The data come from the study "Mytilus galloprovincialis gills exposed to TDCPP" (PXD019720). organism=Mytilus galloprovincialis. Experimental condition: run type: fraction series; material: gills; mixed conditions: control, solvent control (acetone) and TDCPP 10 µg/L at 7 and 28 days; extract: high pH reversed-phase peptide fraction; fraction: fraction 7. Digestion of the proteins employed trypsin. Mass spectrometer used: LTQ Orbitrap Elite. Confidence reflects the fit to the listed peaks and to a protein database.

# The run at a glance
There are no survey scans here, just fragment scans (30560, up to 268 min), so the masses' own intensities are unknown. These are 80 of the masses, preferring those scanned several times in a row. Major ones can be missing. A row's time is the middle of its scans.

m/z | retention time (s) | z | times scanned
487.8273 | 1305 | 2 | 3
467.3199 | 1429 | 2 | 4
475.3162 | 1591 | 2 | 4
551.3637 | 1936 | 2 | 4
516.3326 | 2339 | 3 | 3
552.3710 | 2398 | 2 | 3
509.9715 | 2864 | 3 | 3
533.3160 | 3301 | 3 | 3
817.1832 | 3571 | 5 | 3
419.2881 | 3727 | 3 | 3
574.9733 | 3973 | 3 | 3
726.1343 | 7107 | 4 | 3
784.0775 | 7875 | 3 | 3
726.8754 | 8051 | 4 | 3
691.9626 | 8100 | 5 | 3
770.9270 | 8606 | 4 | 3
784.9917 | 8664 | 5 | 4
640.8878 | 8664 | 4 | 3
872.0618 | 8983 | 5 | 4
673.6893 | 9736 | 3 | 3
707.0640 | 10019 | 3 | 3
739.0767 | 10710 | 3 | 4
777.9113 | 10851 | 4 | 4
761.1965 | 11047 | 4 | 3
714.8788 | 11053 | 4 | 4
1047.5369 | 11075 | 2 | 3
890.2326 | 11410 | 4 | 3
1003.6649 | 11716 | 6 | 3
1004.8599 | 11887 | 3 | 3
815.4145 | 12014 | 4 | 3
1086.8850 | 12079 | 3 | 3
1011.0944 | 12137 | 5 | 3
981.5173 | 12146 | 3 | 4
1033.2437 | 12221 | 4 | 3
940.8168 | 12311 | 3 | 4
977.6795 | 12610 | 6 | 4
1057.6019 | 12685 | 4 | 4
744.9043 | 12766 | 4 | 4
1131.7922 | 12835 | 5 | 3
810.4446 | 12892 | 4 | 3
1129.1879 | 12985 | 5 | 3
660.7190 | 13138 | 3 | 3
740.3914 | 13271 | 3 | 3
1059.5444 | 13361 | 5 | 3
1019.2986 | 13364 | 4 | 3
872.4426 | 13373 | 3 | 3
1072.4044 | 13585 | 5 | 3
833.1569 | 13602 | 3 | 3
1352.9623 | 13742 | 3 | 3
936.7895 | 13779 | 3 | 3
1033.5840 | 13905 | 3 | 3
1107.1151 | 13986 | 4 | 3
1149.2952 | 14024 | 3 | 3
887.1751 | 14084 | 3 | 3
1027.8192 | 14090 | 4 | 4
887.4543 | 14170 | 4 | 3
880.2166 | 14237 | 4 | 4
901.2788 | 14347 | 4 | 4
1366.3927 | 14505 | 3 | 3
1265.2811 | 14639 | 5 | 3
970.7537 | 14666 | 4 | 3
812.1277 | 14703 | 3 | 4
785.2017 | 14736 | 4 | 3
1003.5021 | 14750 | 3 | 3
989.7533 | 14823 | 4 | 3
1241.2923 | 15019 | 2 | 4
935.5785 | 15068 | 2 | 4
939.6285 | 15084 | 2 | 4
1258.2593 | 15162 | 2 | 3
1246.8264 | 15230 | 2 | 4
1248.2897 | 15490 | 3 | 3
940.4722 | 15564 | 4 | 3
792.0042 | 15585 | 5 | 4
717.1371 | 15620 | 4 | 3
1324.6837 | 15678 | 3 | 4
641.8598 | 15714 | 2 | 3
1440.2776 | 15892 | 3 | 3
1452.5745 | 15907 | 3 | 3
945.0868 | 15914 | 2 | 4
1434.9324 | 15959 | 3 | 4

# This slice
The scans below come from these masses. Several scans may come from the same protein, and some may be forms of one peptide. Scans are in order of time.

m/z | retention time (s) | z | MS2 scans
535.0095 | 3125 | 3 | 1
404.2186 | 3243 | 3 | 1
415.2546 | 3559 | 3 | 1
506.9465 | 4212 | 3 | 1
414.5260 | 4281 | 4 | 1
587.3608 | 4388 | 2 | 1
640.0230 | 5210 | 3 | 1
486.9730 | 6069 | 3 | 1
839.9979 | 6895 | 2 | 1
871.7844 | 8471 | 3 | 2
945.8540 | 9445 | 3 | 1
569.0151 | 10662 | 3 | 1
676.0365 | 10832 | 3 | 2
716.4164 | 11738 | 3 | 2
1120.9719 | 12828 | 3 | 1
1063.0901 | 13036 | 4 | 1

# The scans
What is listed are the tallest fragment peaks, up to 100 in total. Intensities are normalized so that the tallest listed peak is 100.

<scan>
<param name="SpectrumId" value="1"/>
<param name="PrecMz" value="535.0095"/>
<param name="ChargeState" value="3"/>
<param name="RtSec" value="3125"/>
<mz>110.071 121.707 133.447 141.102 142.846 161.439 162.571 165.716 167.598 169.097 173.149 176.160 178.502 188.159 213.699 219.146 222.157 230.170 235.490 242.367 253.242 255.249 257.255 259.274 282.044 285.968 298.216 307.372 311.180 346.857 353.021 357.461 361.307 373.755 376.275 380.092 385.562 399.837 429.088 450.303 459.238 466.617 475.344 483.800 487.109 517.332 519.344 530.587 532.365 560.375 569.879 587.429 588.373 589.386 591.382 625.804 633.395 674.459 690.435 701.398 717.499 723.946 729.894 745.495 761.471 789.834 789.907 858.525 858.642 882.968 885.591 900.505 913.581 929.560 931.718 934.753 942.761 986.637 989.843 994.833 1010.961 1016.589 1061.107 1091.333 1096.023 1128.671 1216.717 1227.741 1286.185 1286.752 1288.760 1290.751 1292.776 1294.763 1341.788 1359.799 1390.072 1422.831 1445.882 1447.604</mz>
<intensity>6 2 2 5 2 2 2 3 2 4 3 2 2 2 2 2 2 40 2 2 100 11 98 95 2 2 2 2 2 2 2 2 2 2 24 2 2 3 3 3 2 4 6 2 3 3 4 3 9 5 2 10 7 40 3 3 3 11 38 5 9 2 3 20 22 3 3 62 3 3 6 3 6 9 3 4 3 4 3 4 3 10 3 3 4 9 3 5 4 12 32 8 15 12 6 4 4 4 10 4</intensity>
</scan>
Peaks accounted for:
| m/z | ion |
|---|---|
| 230.170 | tag ion |
| 376.275 | y1+ |
| 475.344 | y2+ |
| 532.365 | y3+ |
| 587.429 | b1+ |
| 589.386 | y4+ |
| 674.459 | b2+ |
| 690.435 | y5+ |
| 717.499 | a3+ |
| 745.495 | b3+ |
| 761.471 | y6+ |
| 858.525 | y7+ |
| 885.591 | a5+ |
| 913.581 | b5+ |
| 929.560 | y8+ |
| 1016.589 | y9+ |
| 1128.671 | b8+ |
| 1227.741 | b9+ |
Hits:
#1 [+229.1629]-K[+229.1629]SAPATGGVK[+229.1629]	99%

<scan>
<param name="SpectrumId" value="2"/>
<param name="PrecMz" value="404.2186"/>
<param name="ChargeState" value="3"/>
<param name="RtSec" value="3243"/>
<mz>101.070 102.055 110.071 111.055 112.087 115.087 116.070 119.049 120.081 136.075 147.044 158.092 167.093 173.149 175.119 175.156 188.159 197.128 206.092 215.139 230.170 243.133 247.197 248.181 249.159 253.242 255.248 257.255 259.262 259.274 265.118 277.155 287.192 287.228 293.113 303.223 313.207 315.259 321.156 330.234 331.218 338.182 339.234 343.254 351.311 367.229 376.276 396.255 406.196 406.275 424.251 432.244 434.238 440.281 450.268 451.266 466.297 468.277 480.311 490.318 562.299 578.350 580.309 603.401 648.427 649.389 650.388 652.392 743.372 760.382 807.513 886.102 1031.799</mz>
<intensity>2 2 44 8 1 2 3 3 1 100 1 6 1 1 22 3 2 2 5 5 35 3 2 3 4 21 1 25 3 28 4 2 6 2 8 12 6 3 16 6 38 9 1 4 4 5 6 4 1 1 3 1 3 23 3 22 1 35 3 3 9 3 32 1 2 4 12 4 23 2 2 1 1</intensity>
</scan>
Peaks accounted for:
| m/z | ion |
|---|---|
| 102.055 | E immonium |
| 110.071 | H immonium |
| 112.087 | R-NH3 immonium |
| 136.075 | Y immonium |
| 158.092 | y1-NH3+ |
| 175.119 | y1+ |
| 215.139 | int EL-CO |
| 230.170 | tag ion |
| 243.133 | int EL |
| 249.159 | int LY-CO |
| 265.118 | int YE-CO |
| 277.155 | int LY |
| 293.113 | int YE |
| 303.223 | a1+ |
| 321.156 | y2-NH3+ |
| 331.218 | b1+ |
| 338.182 | y2+ |
| 406.196 | int YEL |
| 434.238 | y3-NH3+ |
| 440.281 | a2+ |
| 450.268 | b2-H2O+ |
| 451.266 | y3+ |
| 468.277 | b2+ |
| 562.299 | y4-H2O+ |
| 580.309 | y4+ |
| 743.372 | y5+ |
| 760.382 | b4+ |
Hits:
#1 [+229.1629]-THYELYR	99%

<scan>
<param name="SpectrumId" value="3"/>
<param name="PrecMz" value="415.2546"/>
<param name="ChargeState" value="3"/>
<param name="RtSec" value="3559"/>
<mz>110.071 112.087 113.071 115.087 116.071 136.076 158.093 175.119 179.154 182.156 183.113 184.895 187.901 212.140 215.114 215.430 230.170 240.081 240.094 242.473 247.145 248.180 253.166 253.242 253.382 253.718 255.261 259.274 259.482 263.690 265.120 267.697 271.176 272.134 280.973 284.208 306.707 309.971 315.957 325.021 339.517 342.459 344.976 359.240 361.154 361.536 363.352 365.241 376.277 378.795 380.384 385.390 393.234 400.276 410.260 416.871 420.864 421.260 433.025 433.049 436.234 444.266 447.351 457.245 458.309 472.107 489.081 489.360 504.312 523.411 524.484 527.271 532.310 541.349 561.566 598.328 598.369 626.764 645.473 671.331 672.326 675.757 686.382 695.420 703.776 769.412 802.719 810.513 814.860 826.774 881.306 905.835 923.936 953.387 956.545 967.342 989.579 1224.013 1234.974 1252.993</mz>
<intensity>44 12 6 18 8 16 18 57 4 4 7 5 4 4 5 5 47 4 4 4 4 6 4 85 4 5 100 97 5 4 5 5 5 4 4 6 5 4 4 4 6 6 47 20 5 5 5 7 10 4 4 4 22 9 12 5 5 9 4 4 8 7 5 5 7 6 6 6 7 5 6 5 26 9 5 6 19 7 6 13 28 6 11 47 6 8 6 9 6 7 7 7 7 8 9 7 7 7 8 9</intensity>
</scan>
Peaks accounted for:
| m/z | ion |
|---|---|
| 112.087 | R-NH3 immonium |
| 136.076 | Y immonium |
| 158.093 | y1-NH3+ |
| 175.119 | y1+ |
| 230.170 | tag ion |
| 271.176 | y5++ |
| 359.240 | y3+ |
| 365.241 | a1+ |
| 393.234 | b1+ |
| 458.309 | y4+ |
| 532.310 | b2-NH3+ |
| 541.349 | y5+ |
| 598.369 | y6+ |
| 686.382 | b4-NH3+ |
| 695.420 | y7+ |
| 769.412 | b5-NH3+ |
| 956.545 | b7+ |
Hits:
#1 [+229.1629]-YRPGT[-18.0106]VALR	90%

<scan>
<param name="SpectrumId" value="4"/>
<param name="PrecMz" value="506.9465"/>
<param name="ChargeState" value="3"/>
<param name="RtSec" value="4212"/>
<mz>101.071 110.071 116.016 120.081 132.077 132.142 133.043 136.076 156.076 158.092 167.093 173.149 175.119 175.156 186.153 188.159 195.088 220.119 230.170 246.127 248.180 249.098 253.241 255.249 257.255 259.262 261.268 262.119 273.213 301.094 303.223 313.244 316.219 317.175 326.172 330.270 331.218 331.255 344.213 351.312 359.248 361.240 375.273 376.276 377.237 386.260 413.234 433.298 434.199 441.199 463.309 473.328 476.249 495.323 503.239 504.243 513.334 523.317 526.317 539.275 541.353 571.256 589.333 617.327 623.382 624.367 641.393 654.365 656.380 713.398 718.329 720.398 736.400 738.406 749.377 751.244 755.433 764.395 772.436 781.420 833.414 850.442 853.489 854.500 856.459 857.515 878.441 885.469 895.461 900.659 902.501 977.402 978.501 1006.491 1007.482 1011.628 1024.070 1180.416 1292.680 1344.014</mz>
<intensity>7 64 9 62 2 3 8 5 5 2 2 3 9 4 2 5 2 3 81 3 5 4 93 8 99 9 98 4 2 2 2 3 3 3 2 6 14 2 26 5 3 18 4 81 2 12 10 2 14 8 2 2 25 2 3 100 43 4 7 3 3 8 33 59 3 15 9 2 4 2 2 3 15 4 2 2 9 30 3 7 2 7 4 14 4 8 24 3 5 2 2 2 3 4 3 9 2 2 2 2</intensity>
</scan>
Peaks accounted for:
| m/z | ion |
|---|---|
| 101.071 | Q immonium |
| 110.071 | H immonium |
| 120.081 | F immonium |
| 133.043 | C(cam) immonium |
| 230.170 | tag ion |
| 262.119 | int FN |
| 316.219 | a1+ |
| 344.213 | b1+ |
| 359.248 | y1-NH3+ |
| 376.276 | y1+ |
| 476.249 | a2+ |
| 495.323 | y2-H2O+ |
| 504.243 | b2+ |
| 513.334 | y2+ |
| 589.333 | a3+ |
| 617.327 | b3+ |
| 623.382 | y3-H2O+ |
| 624.367 | y3-NH3+ |
| 641.393 | y3+ |
| 736.400 | a4+ |
| 738.406 | y4-NH3+ |
| 755.433 | y4+ |
| 764.395 | b4+ |
| 850.442 | a5+ |
| 878.441 | b5+ |
| 885.469 | y5-NH3+ |
| 902.501 | y5+ |
| 978.501 | a6+ |
| 1006.491 | b6+ |
Hits:
#1 [+229.1629]-NC[+57.0215]LFNQHK[+229.1629]	99%

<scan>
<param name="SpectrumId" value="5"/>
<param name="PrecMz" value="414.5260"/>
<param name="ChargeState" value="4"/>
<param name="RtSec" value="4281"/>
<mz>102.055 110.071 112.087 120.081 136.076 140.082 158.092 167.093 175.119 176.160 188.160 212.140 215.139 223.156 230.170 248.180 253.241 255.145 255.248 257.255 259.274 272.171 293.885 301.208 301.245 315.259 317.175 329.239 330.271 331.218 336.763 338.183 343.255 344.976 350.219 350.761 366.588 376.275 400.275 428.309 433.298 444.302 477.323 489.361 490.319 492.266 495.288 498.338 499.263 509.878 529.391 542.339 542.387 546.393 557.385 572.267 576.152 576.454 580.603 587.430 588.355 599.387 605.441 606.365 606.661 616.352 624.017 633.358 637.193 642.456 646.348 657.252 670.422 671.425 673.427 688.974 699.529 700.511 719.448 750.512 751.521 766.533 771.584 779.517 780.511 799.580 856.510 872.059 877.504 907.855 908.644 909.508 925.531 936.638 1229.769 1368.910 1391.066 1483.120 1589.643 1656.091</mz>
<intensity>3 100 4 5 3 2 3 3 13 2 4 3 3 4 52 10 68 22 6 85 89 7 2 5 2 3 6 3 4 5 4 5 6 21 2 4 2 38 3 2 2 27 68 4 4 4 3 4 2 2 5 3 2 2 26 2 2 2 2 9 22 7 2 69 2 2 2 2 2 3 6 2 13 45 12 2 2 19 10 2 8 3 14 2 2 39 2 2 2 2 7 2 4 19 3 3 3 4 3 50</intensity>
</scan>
Peaks accounted for:
| m/z | ion |
|---|---|
| 102.055 | E immonium |
| 110.071 | H immonium |
| 230.170 | tag ion |
| 350.219 | int LVH |
| 350.761 | b2++ |
| 376.275 | y1+ |
| 477.323 | y2+ |
| 587.430 | b1+ |
| 588.355 | y3-H2O+ |
| 606.365 | y3+ |
| 700.511 | b2+ |
| 719.448 | y4+ |
| 771.584 | a3+ |
| 799.580 | b3+ |
| 856.510 | y5+ |
| 908.644 | a4+ |
| 936.638 | b4+ |
Hits:
#1 [+229.1629]-K[+229.1629]LVHIETK[+229.1629]	99%

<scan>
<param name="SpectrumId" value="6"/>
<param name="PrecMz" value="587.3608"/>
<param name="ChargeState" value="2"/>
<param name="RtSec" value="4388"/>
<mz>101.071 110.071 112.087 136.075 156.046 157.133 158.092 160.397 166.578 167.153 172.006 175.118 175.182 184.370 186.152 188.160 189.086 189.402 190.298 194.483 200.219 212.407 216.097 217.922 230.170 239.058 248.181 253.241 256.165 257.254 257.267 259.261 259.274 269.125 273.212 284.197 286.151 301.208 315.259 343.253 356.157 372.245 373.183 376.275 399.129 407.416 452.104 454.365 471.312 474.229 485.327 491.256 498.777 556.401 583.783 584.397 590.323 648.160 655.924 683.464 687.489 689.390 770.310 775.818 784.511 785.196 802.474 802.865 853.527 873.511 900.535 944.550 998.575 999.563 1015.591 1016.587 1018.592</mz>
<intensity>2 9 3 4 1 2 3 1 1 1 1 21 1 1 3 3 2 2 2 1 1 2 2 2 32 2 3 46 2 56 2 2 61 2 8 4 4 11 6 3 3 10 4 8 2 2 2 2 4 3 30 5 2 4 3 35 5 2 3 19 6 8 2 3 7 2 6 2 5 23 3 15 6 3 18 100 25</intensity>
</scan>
Peaks accounted for:
| m/z | ion |
|---|---|
| 101.071 | Q immonium |
| 112.087 | R-NH3 immonium |
| 158.092 | y1-NH3+ |
| 175.118 | y1+ |
| 230.170 | tag ion |
| 273.212 | a1+ |
| 284.197 | int ALV |
| 286.151 | y2-NH3+ |
| 301.208 | b1+ |
| 372.245 | b2+ |
| 373.183 | y3-NH3+ |
| 474.229 | y4-NH3+ |
| 485.327 | b3+ |
| 491.256 | y4+ |
| 556.401 | a4+ |
| 584.397 | b4+ |
| 590.323 | y5+ |
| 683.464 | b5+ |
| 689.390 | y6+ |
| 784.511 | b6+ |
| 802.474 | y7+ |
| 853.527 | b7-H2O+ |
| 873.511 | y8+ |
Hits:
#1 [+229.1629]-AALVVTSQR	99%

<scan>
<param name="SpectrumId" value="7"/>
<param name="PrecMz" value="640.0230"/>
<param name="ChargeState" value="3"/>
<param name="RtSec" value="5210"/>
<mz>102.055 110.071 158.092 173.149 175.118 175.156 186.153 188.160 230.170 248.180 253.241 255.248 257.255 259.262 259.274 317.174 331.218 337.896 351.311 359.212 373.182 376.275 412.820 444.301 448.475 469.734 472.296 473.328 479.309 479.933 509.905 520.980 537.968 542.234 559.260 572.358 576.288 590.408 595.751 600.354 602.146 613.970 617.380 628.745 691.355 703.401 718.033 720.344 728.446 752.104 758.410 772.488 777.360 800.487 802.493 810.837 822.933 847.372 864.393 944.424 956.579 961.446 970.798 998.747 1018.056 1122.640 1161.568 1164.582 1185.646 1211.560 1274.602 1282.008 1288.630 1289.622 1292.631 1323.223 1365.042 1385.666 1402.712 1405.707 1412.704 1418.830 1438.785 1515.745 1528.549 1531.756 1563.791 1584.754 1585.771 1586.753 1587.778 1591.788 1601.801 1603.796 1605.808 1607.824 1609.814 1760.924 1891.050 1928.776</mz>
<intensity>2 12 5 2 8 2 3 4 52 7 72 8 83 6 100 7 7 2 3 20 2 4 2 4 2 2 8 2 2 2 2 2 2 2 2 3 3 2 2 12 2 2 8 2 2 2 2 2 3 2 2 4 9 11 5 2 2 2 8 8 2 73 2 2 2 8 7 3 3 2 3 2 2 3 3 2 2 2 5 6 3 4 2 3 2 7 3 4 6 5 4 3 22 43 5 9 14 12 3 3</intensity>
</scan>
Peaks accounted for:
| m/z | ion |
|---|---|
| 102.055 | E immonium |
| 158.092 | y1-NH3+ |
| 175.118 | y1+ |
| 230.170 | tag ion |
| 331.218 | a1+ |
| 359.212 | b1+ |
| 373.182 | y4-NH3+ |
| 444.301 | a2+ |
| 472.296 | b2+ |
| 479.309 | b4++ |
| 559.260 | y5-NH3+ |
| 572.358 | a3+ |
| 576.288 | y5+ |
| 600.354 | b3+ |
| 720.344 | y7+ |
| 777.360 | y8+ |
| 847.372 | y9-NH3+ |
| 864.393 | y9+ |
| 944.424 | y10-NH3+ |
| 961.446 | y10+ |
Hits:
#1 [+229.1629]-ELQK[+229.1629]PSGGSWGGTR	99%

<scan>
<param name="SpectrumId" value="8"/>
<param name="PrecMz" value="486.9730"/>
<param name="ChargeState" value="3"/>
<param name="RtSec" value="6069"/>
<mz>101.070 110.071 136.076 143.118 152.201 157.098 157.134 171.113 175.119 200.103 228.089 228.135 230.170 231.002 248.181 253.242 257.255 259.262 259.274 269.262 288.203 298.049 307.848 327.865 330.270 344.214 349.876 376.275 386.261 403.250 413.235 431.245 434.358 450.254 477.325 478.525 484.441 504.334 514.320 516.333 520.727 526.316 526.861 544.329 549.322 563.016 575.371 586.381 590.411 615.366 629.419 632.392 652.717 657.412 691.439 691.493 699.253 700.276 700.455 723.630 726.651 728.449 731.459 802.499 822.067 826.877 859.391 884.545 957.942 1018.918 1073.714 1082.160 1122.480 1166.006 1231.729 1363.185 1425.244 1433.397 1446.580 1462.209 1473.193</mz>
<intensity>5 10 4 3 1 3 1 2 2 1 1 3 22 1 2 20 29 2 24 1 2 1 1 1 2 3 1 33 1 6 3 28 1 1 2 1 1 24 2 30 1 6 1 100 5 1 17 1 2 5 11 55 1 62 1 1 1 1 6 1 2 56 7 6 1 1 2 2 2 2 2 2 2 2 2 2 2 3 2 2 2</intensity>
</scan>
Peaks accounted for:
| m/z | ion |
|---|---|
| 101.070 | Q immonium |
| 143.118 | int AV-CO |
| 157.098 | int VG |
| 171.113 | int AV |
| 200.103 | int AQ |
| 228.135 | int AVG |
| 230.170 | tag ion |
| 344.214 | b2+ |
| 376.275 | y1+ |
| 403.250 | a3+ |
| 413.235 | b3-H2O+ |
| 431.245 | b3+ |
| 504.334 | y2+ |
| 516.333 | a4+ |
| 526.316 | b4-H2O+ |
| 544.329 | b4+ |
| 575.371 | y3+ |
| 615.366 | y4-NH3+ |
| 629.419 | a5+ |
| 632.392 | y4+ |
| 657.412 | b5+ |
| 700.455 | a6+ |
| 728.449 | b6+ |
| 731.459 | y5+ |
| 802.499 | y6+ |
| 884.545 | b8+ |
Hits:
#1 [+229.1629]-GGSIIAVGAQK[+229.1629]	99%

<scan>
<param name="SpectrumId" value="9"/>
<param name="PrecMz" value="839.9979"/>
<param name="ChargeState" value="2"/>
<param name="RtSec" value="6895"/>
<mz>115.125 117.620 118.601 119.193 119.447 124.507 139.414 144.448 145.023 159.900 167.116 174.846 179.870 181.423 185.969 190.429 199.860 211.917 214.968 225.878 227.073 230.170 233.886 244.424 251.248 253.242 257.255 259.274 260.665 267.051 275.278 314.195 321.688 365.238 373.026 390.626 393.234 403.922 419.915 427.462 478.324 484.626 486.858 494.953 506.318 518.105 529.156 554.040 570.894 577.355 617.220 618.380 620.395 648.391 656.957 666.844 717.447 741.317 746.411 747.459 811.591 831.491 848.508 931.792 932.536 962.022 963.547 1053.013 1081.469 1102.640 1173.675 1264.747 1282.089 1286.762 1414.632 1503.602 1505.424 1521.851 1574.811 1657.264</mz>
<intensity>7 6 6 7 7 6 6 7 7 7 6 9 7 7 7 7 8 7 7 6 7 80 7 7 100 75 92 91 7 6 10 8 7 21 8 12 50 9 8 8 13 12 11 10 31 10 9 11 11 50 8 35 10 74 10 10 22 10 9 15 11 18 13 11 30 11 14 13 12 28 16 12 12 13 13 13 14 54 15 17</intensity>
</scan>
Peaks accounted for:
| m/z | ion |
|---|---|
| 230.170 | tag ion |
| 365.238 | a1+ |
| 393.234 | b1+ |
| 478.324 | a2+ |
| 506.318 | b2+ |
| 577.355 | b3+ |
| 618.380 | y4+ |
| 620.395 | a4+ |
| 648.391 | b4+ |
| 717.447 | y5+ |
| 747.459 | b5+ |
| 831.491 | y6+ |
| 848.508 | b6+ |
| 932.536 | y7+ |
| 1102.640 | y9+ |
| 1173.675 | y10+ |
| 1286.762 | y11+ |
Hits:
#1 [+229.1629]-YIAAVTNVGGQK[+229.1629]	99%

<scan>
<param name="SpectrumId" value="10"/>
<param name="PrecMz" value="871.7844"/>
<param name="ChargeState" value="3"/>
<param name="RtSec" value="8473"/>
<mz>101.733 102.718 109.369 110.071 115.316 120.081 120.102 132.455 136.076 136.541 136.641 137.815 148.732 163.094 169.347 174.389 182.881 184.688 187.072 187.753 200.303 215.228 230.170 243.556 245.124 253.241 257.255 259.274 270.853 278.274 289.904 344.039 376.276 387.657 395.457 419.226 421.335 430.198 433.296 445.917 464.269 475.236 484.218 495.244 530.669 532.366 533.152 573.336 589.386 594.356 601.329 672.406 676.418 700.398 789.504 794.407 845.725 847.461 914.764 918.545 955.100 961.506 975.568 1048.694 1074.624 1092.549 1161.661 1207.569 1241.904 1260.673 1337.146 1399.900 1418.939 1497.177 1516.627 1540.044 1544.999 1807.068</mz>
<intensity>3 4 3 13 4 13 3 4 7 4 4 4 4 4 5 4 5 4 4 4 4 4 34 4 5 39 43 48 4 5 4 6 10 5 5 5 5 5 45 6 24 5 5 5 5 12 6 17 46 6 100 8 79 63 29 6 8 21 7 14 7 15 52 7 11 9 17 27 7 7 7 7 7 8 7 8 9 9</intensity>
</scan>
Peaks accounted for:
| m/z | ion |
|---|---|
| 110.071 | H immonium |
| 120.081 | F immonium |
| 136.076 | Y immonium |
| 187.072 | int GE |
| 230.170 | tag ion |
| 376.276 | y1+ |
| 433.296 | y2+ |
| 464.269 | b2+ |
| 532.366 | y3+ |
| 573.336 | a3+ |
| 589.386 | y4+ |
| 601.329 | b3+ |
| 672.406 | a4+ |
| 676.418 | y5+ |
| 700.398 | b4+ |
| 789.504 | y6+ |
| 847.461 | b5+ |
| 918.545 | y7+ |
| 961.506 | b6+ |
| 975.568 | y8+ |
| 1074.624 | y9+ |
| 1092.549 | b7+ |
| 1161.661 | y10+ |
| 1207.569 | b8+ |
Hits:
#1 [+229.1629]-YAHVFNMDSGTSVGELSGVGK[+229.1629]	99%

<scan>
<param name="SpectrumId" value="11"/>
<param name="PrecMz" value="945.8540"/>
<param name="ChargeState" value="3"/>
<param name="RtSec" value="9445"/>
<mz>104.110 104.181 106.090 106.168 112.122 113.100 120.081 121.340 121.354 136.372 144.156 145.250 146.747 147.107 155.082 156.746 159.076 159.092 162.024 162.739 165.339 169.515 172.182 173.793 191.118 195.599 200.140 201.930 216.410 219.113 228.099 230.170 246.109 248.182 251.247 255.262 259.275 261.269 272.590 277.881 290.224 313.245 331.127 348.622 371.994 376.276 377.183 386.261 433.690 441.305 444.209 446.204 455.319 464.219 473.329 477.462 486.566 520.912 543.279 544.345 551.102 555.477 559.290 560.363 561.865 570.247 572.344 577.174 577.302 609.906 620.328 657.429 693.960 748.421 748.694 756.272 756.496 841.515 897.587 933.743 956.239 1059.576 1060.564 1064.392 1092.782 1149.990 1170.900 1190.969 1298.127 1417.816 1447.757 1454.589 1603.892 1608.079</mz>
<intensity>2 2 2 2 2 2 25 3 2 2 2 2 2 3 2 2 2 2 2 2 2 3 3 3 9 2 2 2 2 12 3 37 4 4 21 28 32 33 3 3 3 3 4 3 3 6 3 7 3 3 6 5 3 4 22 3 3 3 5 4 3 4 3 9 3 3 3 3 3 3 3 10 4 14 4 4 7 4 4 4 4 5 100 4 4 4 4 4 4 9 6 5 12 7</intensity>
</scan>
Peaks accounted for:
| m/z | ion |
|---|---|
| 120.081 | F immonium |
| 159.092 | W immonium |
| 191.118 | a2+ |
| 219.113 | b2+ |
| 228.099 | int TGS-H2O |
| 230.170 | tag ion |
| 246.109 | int TGS |
| 331.127 | int DTN |
| 376.276 | y1+ |
| 377.183 | b4+ |
| 444.209 | int IDTN |
| 446.204 | b5-H2O+ |
| 455.319 | y2-H2O+ |
| 464.219 | b5+ |
| 473.329 | y2+ |
| 559.290 | b6-H2O+ |
| 560.363 | y3+ |
| 577.302 | b6+ |
| 657.429 | int IWK[+229.1629] |
| 748.421 | y5+ |
| 756.496 | int VIWK[+229.1629] |
| 1060.564 | y8+ |
| 1417.816 | y9+ |
| 1603.892 | y10+ |
Hits:
#1 FATGSIDTNIVIWK[+229.1629]PSQGMSPK[+229.1629]	99%

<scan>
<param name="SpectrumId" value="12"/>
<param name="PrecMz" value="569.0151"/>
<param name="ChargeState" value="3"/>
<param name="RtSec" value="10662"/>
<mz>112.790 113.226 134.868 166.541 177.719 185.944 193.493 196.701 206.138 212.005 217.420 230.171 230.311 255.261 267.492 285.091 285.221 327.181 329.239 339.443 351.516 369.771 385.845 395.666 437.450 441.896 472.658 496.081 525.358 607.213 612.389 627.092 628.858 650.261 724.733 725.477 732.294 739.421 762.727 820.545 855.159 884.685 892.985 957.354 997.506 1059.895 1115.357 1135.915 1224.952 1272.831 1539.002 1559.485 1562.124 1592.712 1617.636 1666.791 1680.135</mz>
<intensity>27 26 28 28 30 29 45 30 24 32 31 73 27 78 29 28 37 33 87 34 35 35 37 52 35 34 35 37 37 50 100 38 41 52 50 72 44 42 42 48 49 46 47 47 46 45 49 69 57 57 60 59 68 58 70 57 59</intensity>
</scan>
Peaks accounted for:
| m/z | ion |
|---|---|
| 230.171 | tag ion |
| 329.239 | b1+ |
| 525.358 | b3+ |
| 612.389 | b4+ |
| 725.477 | b5+ |
| 739.421 | y4+ |
| 820.545 | b6-H2O+ |
Hits:
#1 [+229.1629]-VPVSLIQSFEK[+229.1629]	90%

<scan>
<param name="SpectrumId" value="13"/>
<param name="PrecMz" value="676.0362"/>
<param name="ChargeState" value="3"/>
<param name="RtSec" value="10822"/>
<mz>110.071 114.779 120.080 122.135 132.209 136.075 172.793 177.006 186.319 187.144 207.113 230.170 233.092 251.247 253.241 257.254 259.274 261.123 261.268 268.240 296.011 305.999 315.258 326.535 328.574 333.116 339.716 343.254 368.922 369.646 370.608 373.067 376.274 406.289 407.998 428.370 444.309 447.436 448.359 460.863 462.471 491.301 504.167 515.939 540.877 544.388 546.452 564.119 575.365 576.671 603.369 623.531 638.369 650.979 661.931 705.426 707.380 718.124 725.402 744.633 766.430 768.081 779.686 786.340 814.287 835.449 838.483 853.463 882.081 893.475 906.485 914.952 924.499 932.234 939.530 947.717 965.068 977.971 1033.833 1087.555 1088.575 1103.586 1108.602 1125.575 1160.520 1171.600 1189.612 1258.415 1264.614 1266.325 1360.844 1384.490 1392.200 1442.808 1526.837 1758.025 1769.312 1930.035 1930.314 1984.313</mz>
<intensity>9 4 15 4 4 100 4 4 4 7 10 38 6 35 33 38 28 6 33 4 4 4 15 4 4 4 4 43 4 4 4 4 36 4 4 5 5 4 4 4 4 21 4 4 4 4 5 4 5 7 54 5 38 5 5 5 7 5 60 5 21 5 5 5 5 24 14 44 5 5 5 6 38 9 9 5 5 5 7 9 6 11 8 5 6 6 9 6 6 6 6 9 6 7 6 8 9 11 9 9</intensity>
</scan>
Peaks accounted for:
| m/z | ion |
|---|---|
| 120.080 | F immonium |
| 136.075 | Y immonium |
| 230.170 | tag ion |
| 261.123 | int PY |
| 315.258 | a1+ |
| 343.254 | b1+ |
| 376.274 | y1+ |
| 491.301 | y2+ |
| 603.369 | b3+ |
| 638.369 | y3+ |
| 725.402 | y4+ |
| 766.430 | b4+ |
| 835.449 | b5-H2O+ |
| 838.483 | y5+ |
| 853.463 | b5+ |
| 906.485 | b6-H2O+ |
| 924.499 | b6+ |
| 939.530 | y6+ |
| 1087.555 | b7+ |
Hits:
#1 [+229.1629]-IPYYSAYTLSFDK[+229.1629]	99%

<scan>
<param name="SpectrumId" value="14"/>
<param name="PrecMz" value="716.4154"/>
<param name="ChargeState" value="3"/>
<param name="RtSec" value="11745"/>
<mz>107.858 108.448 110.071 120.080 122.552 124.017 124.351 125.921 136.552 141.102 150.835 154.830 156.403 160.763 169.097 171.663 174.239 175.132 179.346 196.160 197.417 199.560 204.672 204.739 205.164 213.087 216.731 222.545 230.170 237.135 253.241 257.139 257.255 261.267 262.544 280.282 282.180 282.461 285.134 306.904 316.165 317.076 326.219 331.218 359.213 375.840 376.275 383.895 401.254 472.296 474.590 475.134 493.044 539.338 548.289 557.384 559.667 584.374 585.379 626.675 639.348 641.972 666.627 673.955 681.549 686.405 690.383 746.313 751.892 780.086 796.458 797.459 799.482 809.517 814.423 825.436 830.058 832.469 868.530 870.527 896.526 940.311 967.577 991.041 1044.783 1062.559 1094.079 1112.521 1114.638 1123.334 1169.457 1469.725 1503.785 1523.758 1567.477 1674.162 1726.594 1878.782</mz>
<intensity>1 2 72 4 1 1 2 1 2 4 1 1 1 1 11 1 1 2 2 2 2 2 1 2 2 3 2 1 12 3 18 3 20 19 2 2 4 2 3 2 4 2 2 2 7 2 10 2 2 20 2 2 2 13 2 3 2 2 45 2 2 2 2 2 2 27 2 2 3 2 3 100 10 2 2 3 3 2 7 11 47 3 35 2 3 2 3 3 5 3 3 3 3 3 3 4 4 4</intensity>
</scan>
Peaks accounted for:
| m/z | ion |
|---|---|
| 110.071 | H immonium |
| 120.080 | F immonium |
| 141.102 | int PA-CO |
| 169.097 | int PA |
| 213.087 | int PD |
| 230.170 | tag ion |
| 237.135 | int VH |
| 257.139 | int HF-CO |
| 282.180 | int PAI |
| 285.134 | int HF |
| 316.165 | int FPA |
| 331.218 | a1+ |
| 359.213 | b1+ |
| 376.275 | y1+ |
| 472.296 | b2+ |
| 539.338 | y2+ |
| 557.384 | a3+ |
| 585.379 | b3+ |
| 686.405 | y3+ |
| 797.459 | b5+ |
| 799.482 | y4+ |
| 868.530 | a6+ |
| 870.527 | y5+ |
| 896.526 | b6+ |
| 967.577 | y6+ |
| 1114.638 | y7+ |
Hits:
#1 [+229.1629]-ELLPDVHFPAIFYK[+229.1629]	99%

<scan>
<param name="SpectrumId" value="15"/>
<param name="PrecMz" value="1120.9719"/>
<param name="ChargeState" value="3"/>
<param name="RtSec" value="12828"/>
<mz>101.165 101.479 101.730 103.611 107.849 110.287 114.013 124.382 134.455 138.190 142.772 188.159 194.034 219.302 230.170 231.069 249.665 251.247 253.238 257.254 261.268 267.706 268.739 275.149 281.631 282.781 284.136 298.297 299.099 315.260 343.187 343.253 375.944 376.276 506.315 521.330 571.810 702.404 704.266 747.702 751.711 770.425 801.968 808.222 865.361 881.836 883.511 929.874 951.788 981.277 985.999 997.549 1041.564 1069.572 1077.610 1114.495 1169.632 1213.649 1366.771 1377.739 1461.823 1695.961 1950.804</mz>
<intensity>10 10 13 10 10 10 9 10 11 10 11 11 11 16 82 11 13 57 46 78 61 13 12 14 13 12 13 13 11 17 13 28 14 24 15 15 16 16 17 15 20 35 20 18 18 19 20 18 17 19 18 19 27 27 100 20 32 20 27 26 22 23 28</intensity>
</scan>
Peaks accounted for:
| m/z | ion |
|---|---|
| 230.170 | tag ion |
| 315.260 | a1+ |
| 343.253 | b1+ |
| 376.276 | y1+ |
| 506.315 | b2+ |
| 770.425 | b4+ |
| 883.511 | b5+ |
| 1069.572 | b7+ |
| 1077.610 | y7+ |
| 1366.771 | b10+ |
Hits:
#1 [+229.1629]-LYTYIGEVVVSVNPYK[+229.1629]PVDIYNK[+229.1629]	90%

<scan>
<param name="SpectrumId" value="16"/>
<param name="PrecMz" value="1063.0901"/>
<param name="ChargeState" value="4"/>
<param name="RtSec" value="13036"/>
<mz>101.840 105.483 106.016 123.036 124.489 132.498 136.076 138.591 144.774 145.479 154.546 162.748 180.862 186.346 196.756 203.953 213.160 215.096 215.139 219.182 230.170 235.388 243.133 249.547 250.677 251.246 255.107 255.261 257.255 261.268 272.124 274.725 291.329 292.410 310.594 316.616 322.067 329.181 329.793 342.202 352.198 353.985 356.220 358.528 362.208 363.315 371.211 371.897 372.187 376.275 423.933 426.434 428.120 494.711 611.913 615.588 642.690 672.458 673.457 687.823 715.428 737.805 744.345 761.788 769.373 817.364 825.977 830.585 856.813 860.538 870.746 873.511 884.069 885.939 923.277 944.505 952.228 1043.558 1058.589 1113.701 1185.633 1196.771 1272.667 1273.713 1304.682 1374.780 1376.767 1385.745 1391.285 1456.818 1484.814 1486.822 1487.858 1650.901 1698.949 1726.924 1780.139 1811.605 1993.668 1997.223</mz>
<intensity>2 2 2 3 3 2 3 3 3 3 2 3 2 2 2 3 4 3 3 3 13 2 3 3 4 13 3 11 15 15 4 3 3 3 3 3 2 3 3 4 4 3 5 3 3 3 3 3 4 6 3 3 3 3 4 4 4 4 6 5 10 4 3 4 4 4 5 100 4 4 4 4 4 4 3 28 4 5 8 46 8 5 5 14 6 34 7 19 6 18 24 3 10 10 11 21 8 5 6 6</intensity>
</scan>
Peaks accounted for:
| m/z | ion |
|---|---|
| 136.076 | Y immonium |
| 213.160 | int LV |
| 215.139 | int IT |
| 230.170 | tag ion |
| 243.133 | int LE |
| 329.181 | int IQS |
| 342.202 | int VLE |
| 371.897 | y6+++ |
| 372.187 | int VGTN |
| 376.275 | y1+ |
| 715.428 | b4+ |
| 825.977 | y10++ |
| 830.585 | y3+ |
| 944.505 | b6+ |
| 1058.589 | p-H2O++++ |
| 1113.701 | y6+ |
| 1185.633 | b8+ |
| 1272.667 | b9+ |
| 1273.713 | y7+ |
| 1374.780 | y8+ |
| 1385.745 | b10+ |
| 1456.818 | a11+ |
| 1484.814 | b11+ |
| 1487.858 | y9+ |
| 1650.901 | y10+ |
| 1698.949 | a13+ |
| 1726.924 | b13+ |
Hits:
#1 [+229.1629]-RITDNDIQSLVLEIVGTNVSTTYITC[+57.0215]PADPK[+229.1629]K[+229.1629]	90%

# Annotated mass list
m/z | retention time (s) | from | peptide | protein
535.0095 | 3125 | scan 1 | [+229.1629]-K[+229.1629]SAPATGGVK[+229.1629] | Histone H2A (A0A8B6F4A1)
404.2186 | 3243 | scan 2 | [+229.1629]-THYELYR | Septin (A0A8B6BFN0)
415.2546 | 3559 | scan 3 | [+229.1629]-YRPGT[-18.0106]VALR | Histone H2A (A0A8B6F4A1)
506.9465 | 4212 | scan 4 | [+229.1629]-NC[+57.0215]LFNQHK[+229.1629] | Uncharacterized protein (A0A8B6GZT6)
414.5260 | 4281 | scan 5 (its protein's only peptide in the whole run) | [+229.1629]-K[+229.1629]LVHIETK[+229.1629] | Serine/threonine kinase 17 (A0A8B6EGY7) (rests on one peptide)
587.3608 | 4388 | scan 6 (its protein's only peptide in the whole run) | [+229.1629]-AALVVTSQR | Serine/threonine-protein kinase mTOR (A0A8B6BQ03) (rests on one peptide)
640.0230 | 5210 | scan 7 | [+229.1629]-ELQK[+229.1629]PSGGSWGGTR | Uncharacterized protein (A0A8B6D982)
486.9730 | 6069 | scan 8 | [+229.1629]-GGSIIAVGAQK[+229.1629] | Actin-interacting protein 1 (A0A8B6HDB4)
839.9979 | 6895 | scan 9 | [+229.1629]-YIAAVTNVGGQK[+229.1629] | Uncharacterized protein (A0A8B6BPN7)
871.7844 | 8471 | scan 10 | [+229.1629]-YAHVFNMDSGTSVGELSGVGK[+229.1629] | Actin-interacting protein 1 (A0A8B6HDB4)
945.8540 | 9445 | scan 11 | FATGSIDTNIVIWK[+229.1629]PSQGMSPK[+229.1629] | Actin-interacting protein 1 (A0A8B6HDB4)
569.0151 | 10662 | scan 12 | [+229.1629]-VPVSLIQSFEK[+229.1629] | Uncharacterized protein (A0A8B6D982)
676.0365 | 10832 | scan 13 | [+229.1629]-IPYYSAYTLSFDK[+229.1629] | Uncharacterized protein (A0A8B6GZT6)
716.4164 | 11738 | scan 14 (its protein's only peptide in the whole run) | [+229.1629]-ELLPDVHFPAIFYK[+229.1629] | Uncharacterized protein (A0A8B6DZH0) (rests on one peptide)
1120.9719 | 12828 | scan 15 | [+229.1629]-LYTYIGEVVVSVNPYK[+229.1629]PVDIYNK[+229.1629] | Uncharacterized protein (A0A8B6BPN7)
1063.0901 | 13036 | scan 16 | [+229.1629]-RITDNDIQSLVLEIVGTNVSTTYITC[+57.0215]PADPK[+229.1629]K[+229.1629] | CFA20 domain-containing protein (A0A8B6G720)

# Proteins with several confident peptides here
- Scans 1 and 3: 2 peptides of Histone H2A (MGAL_10B000810, A0A8B6F4A1). These scans cover residues 154-163 and 168-176 of its 262 residues.
- Scans 4 and 13: 2 peptides of Uncharacterized protein (MGAL_10B079475, A0A8B6GZT6). These scans cover residues 87-99 and 299-306 of its 398 residues.
- Scans 7 and 12: 2 peptides of Uncharacterized protein (MGAL_10B071818, A0A8B6D982). These scans cover residues 250-263 and 318-328 of its 580 residues.
- Scans 8, 10 and 11: 3 peptides of Actin-interacting protein 1 (MGAL_10B076930, A0A8B6HDB4). These scans cover residues 128-148, 451-461 and 541-562 of its 599 residues.
- Scans 9 and 15: 2 peptides of Uncharacterized protein (MGAL_10B071520, A0A8B6BPN7). These scans cover residues 40-62 and 120-131 of its 378 residues.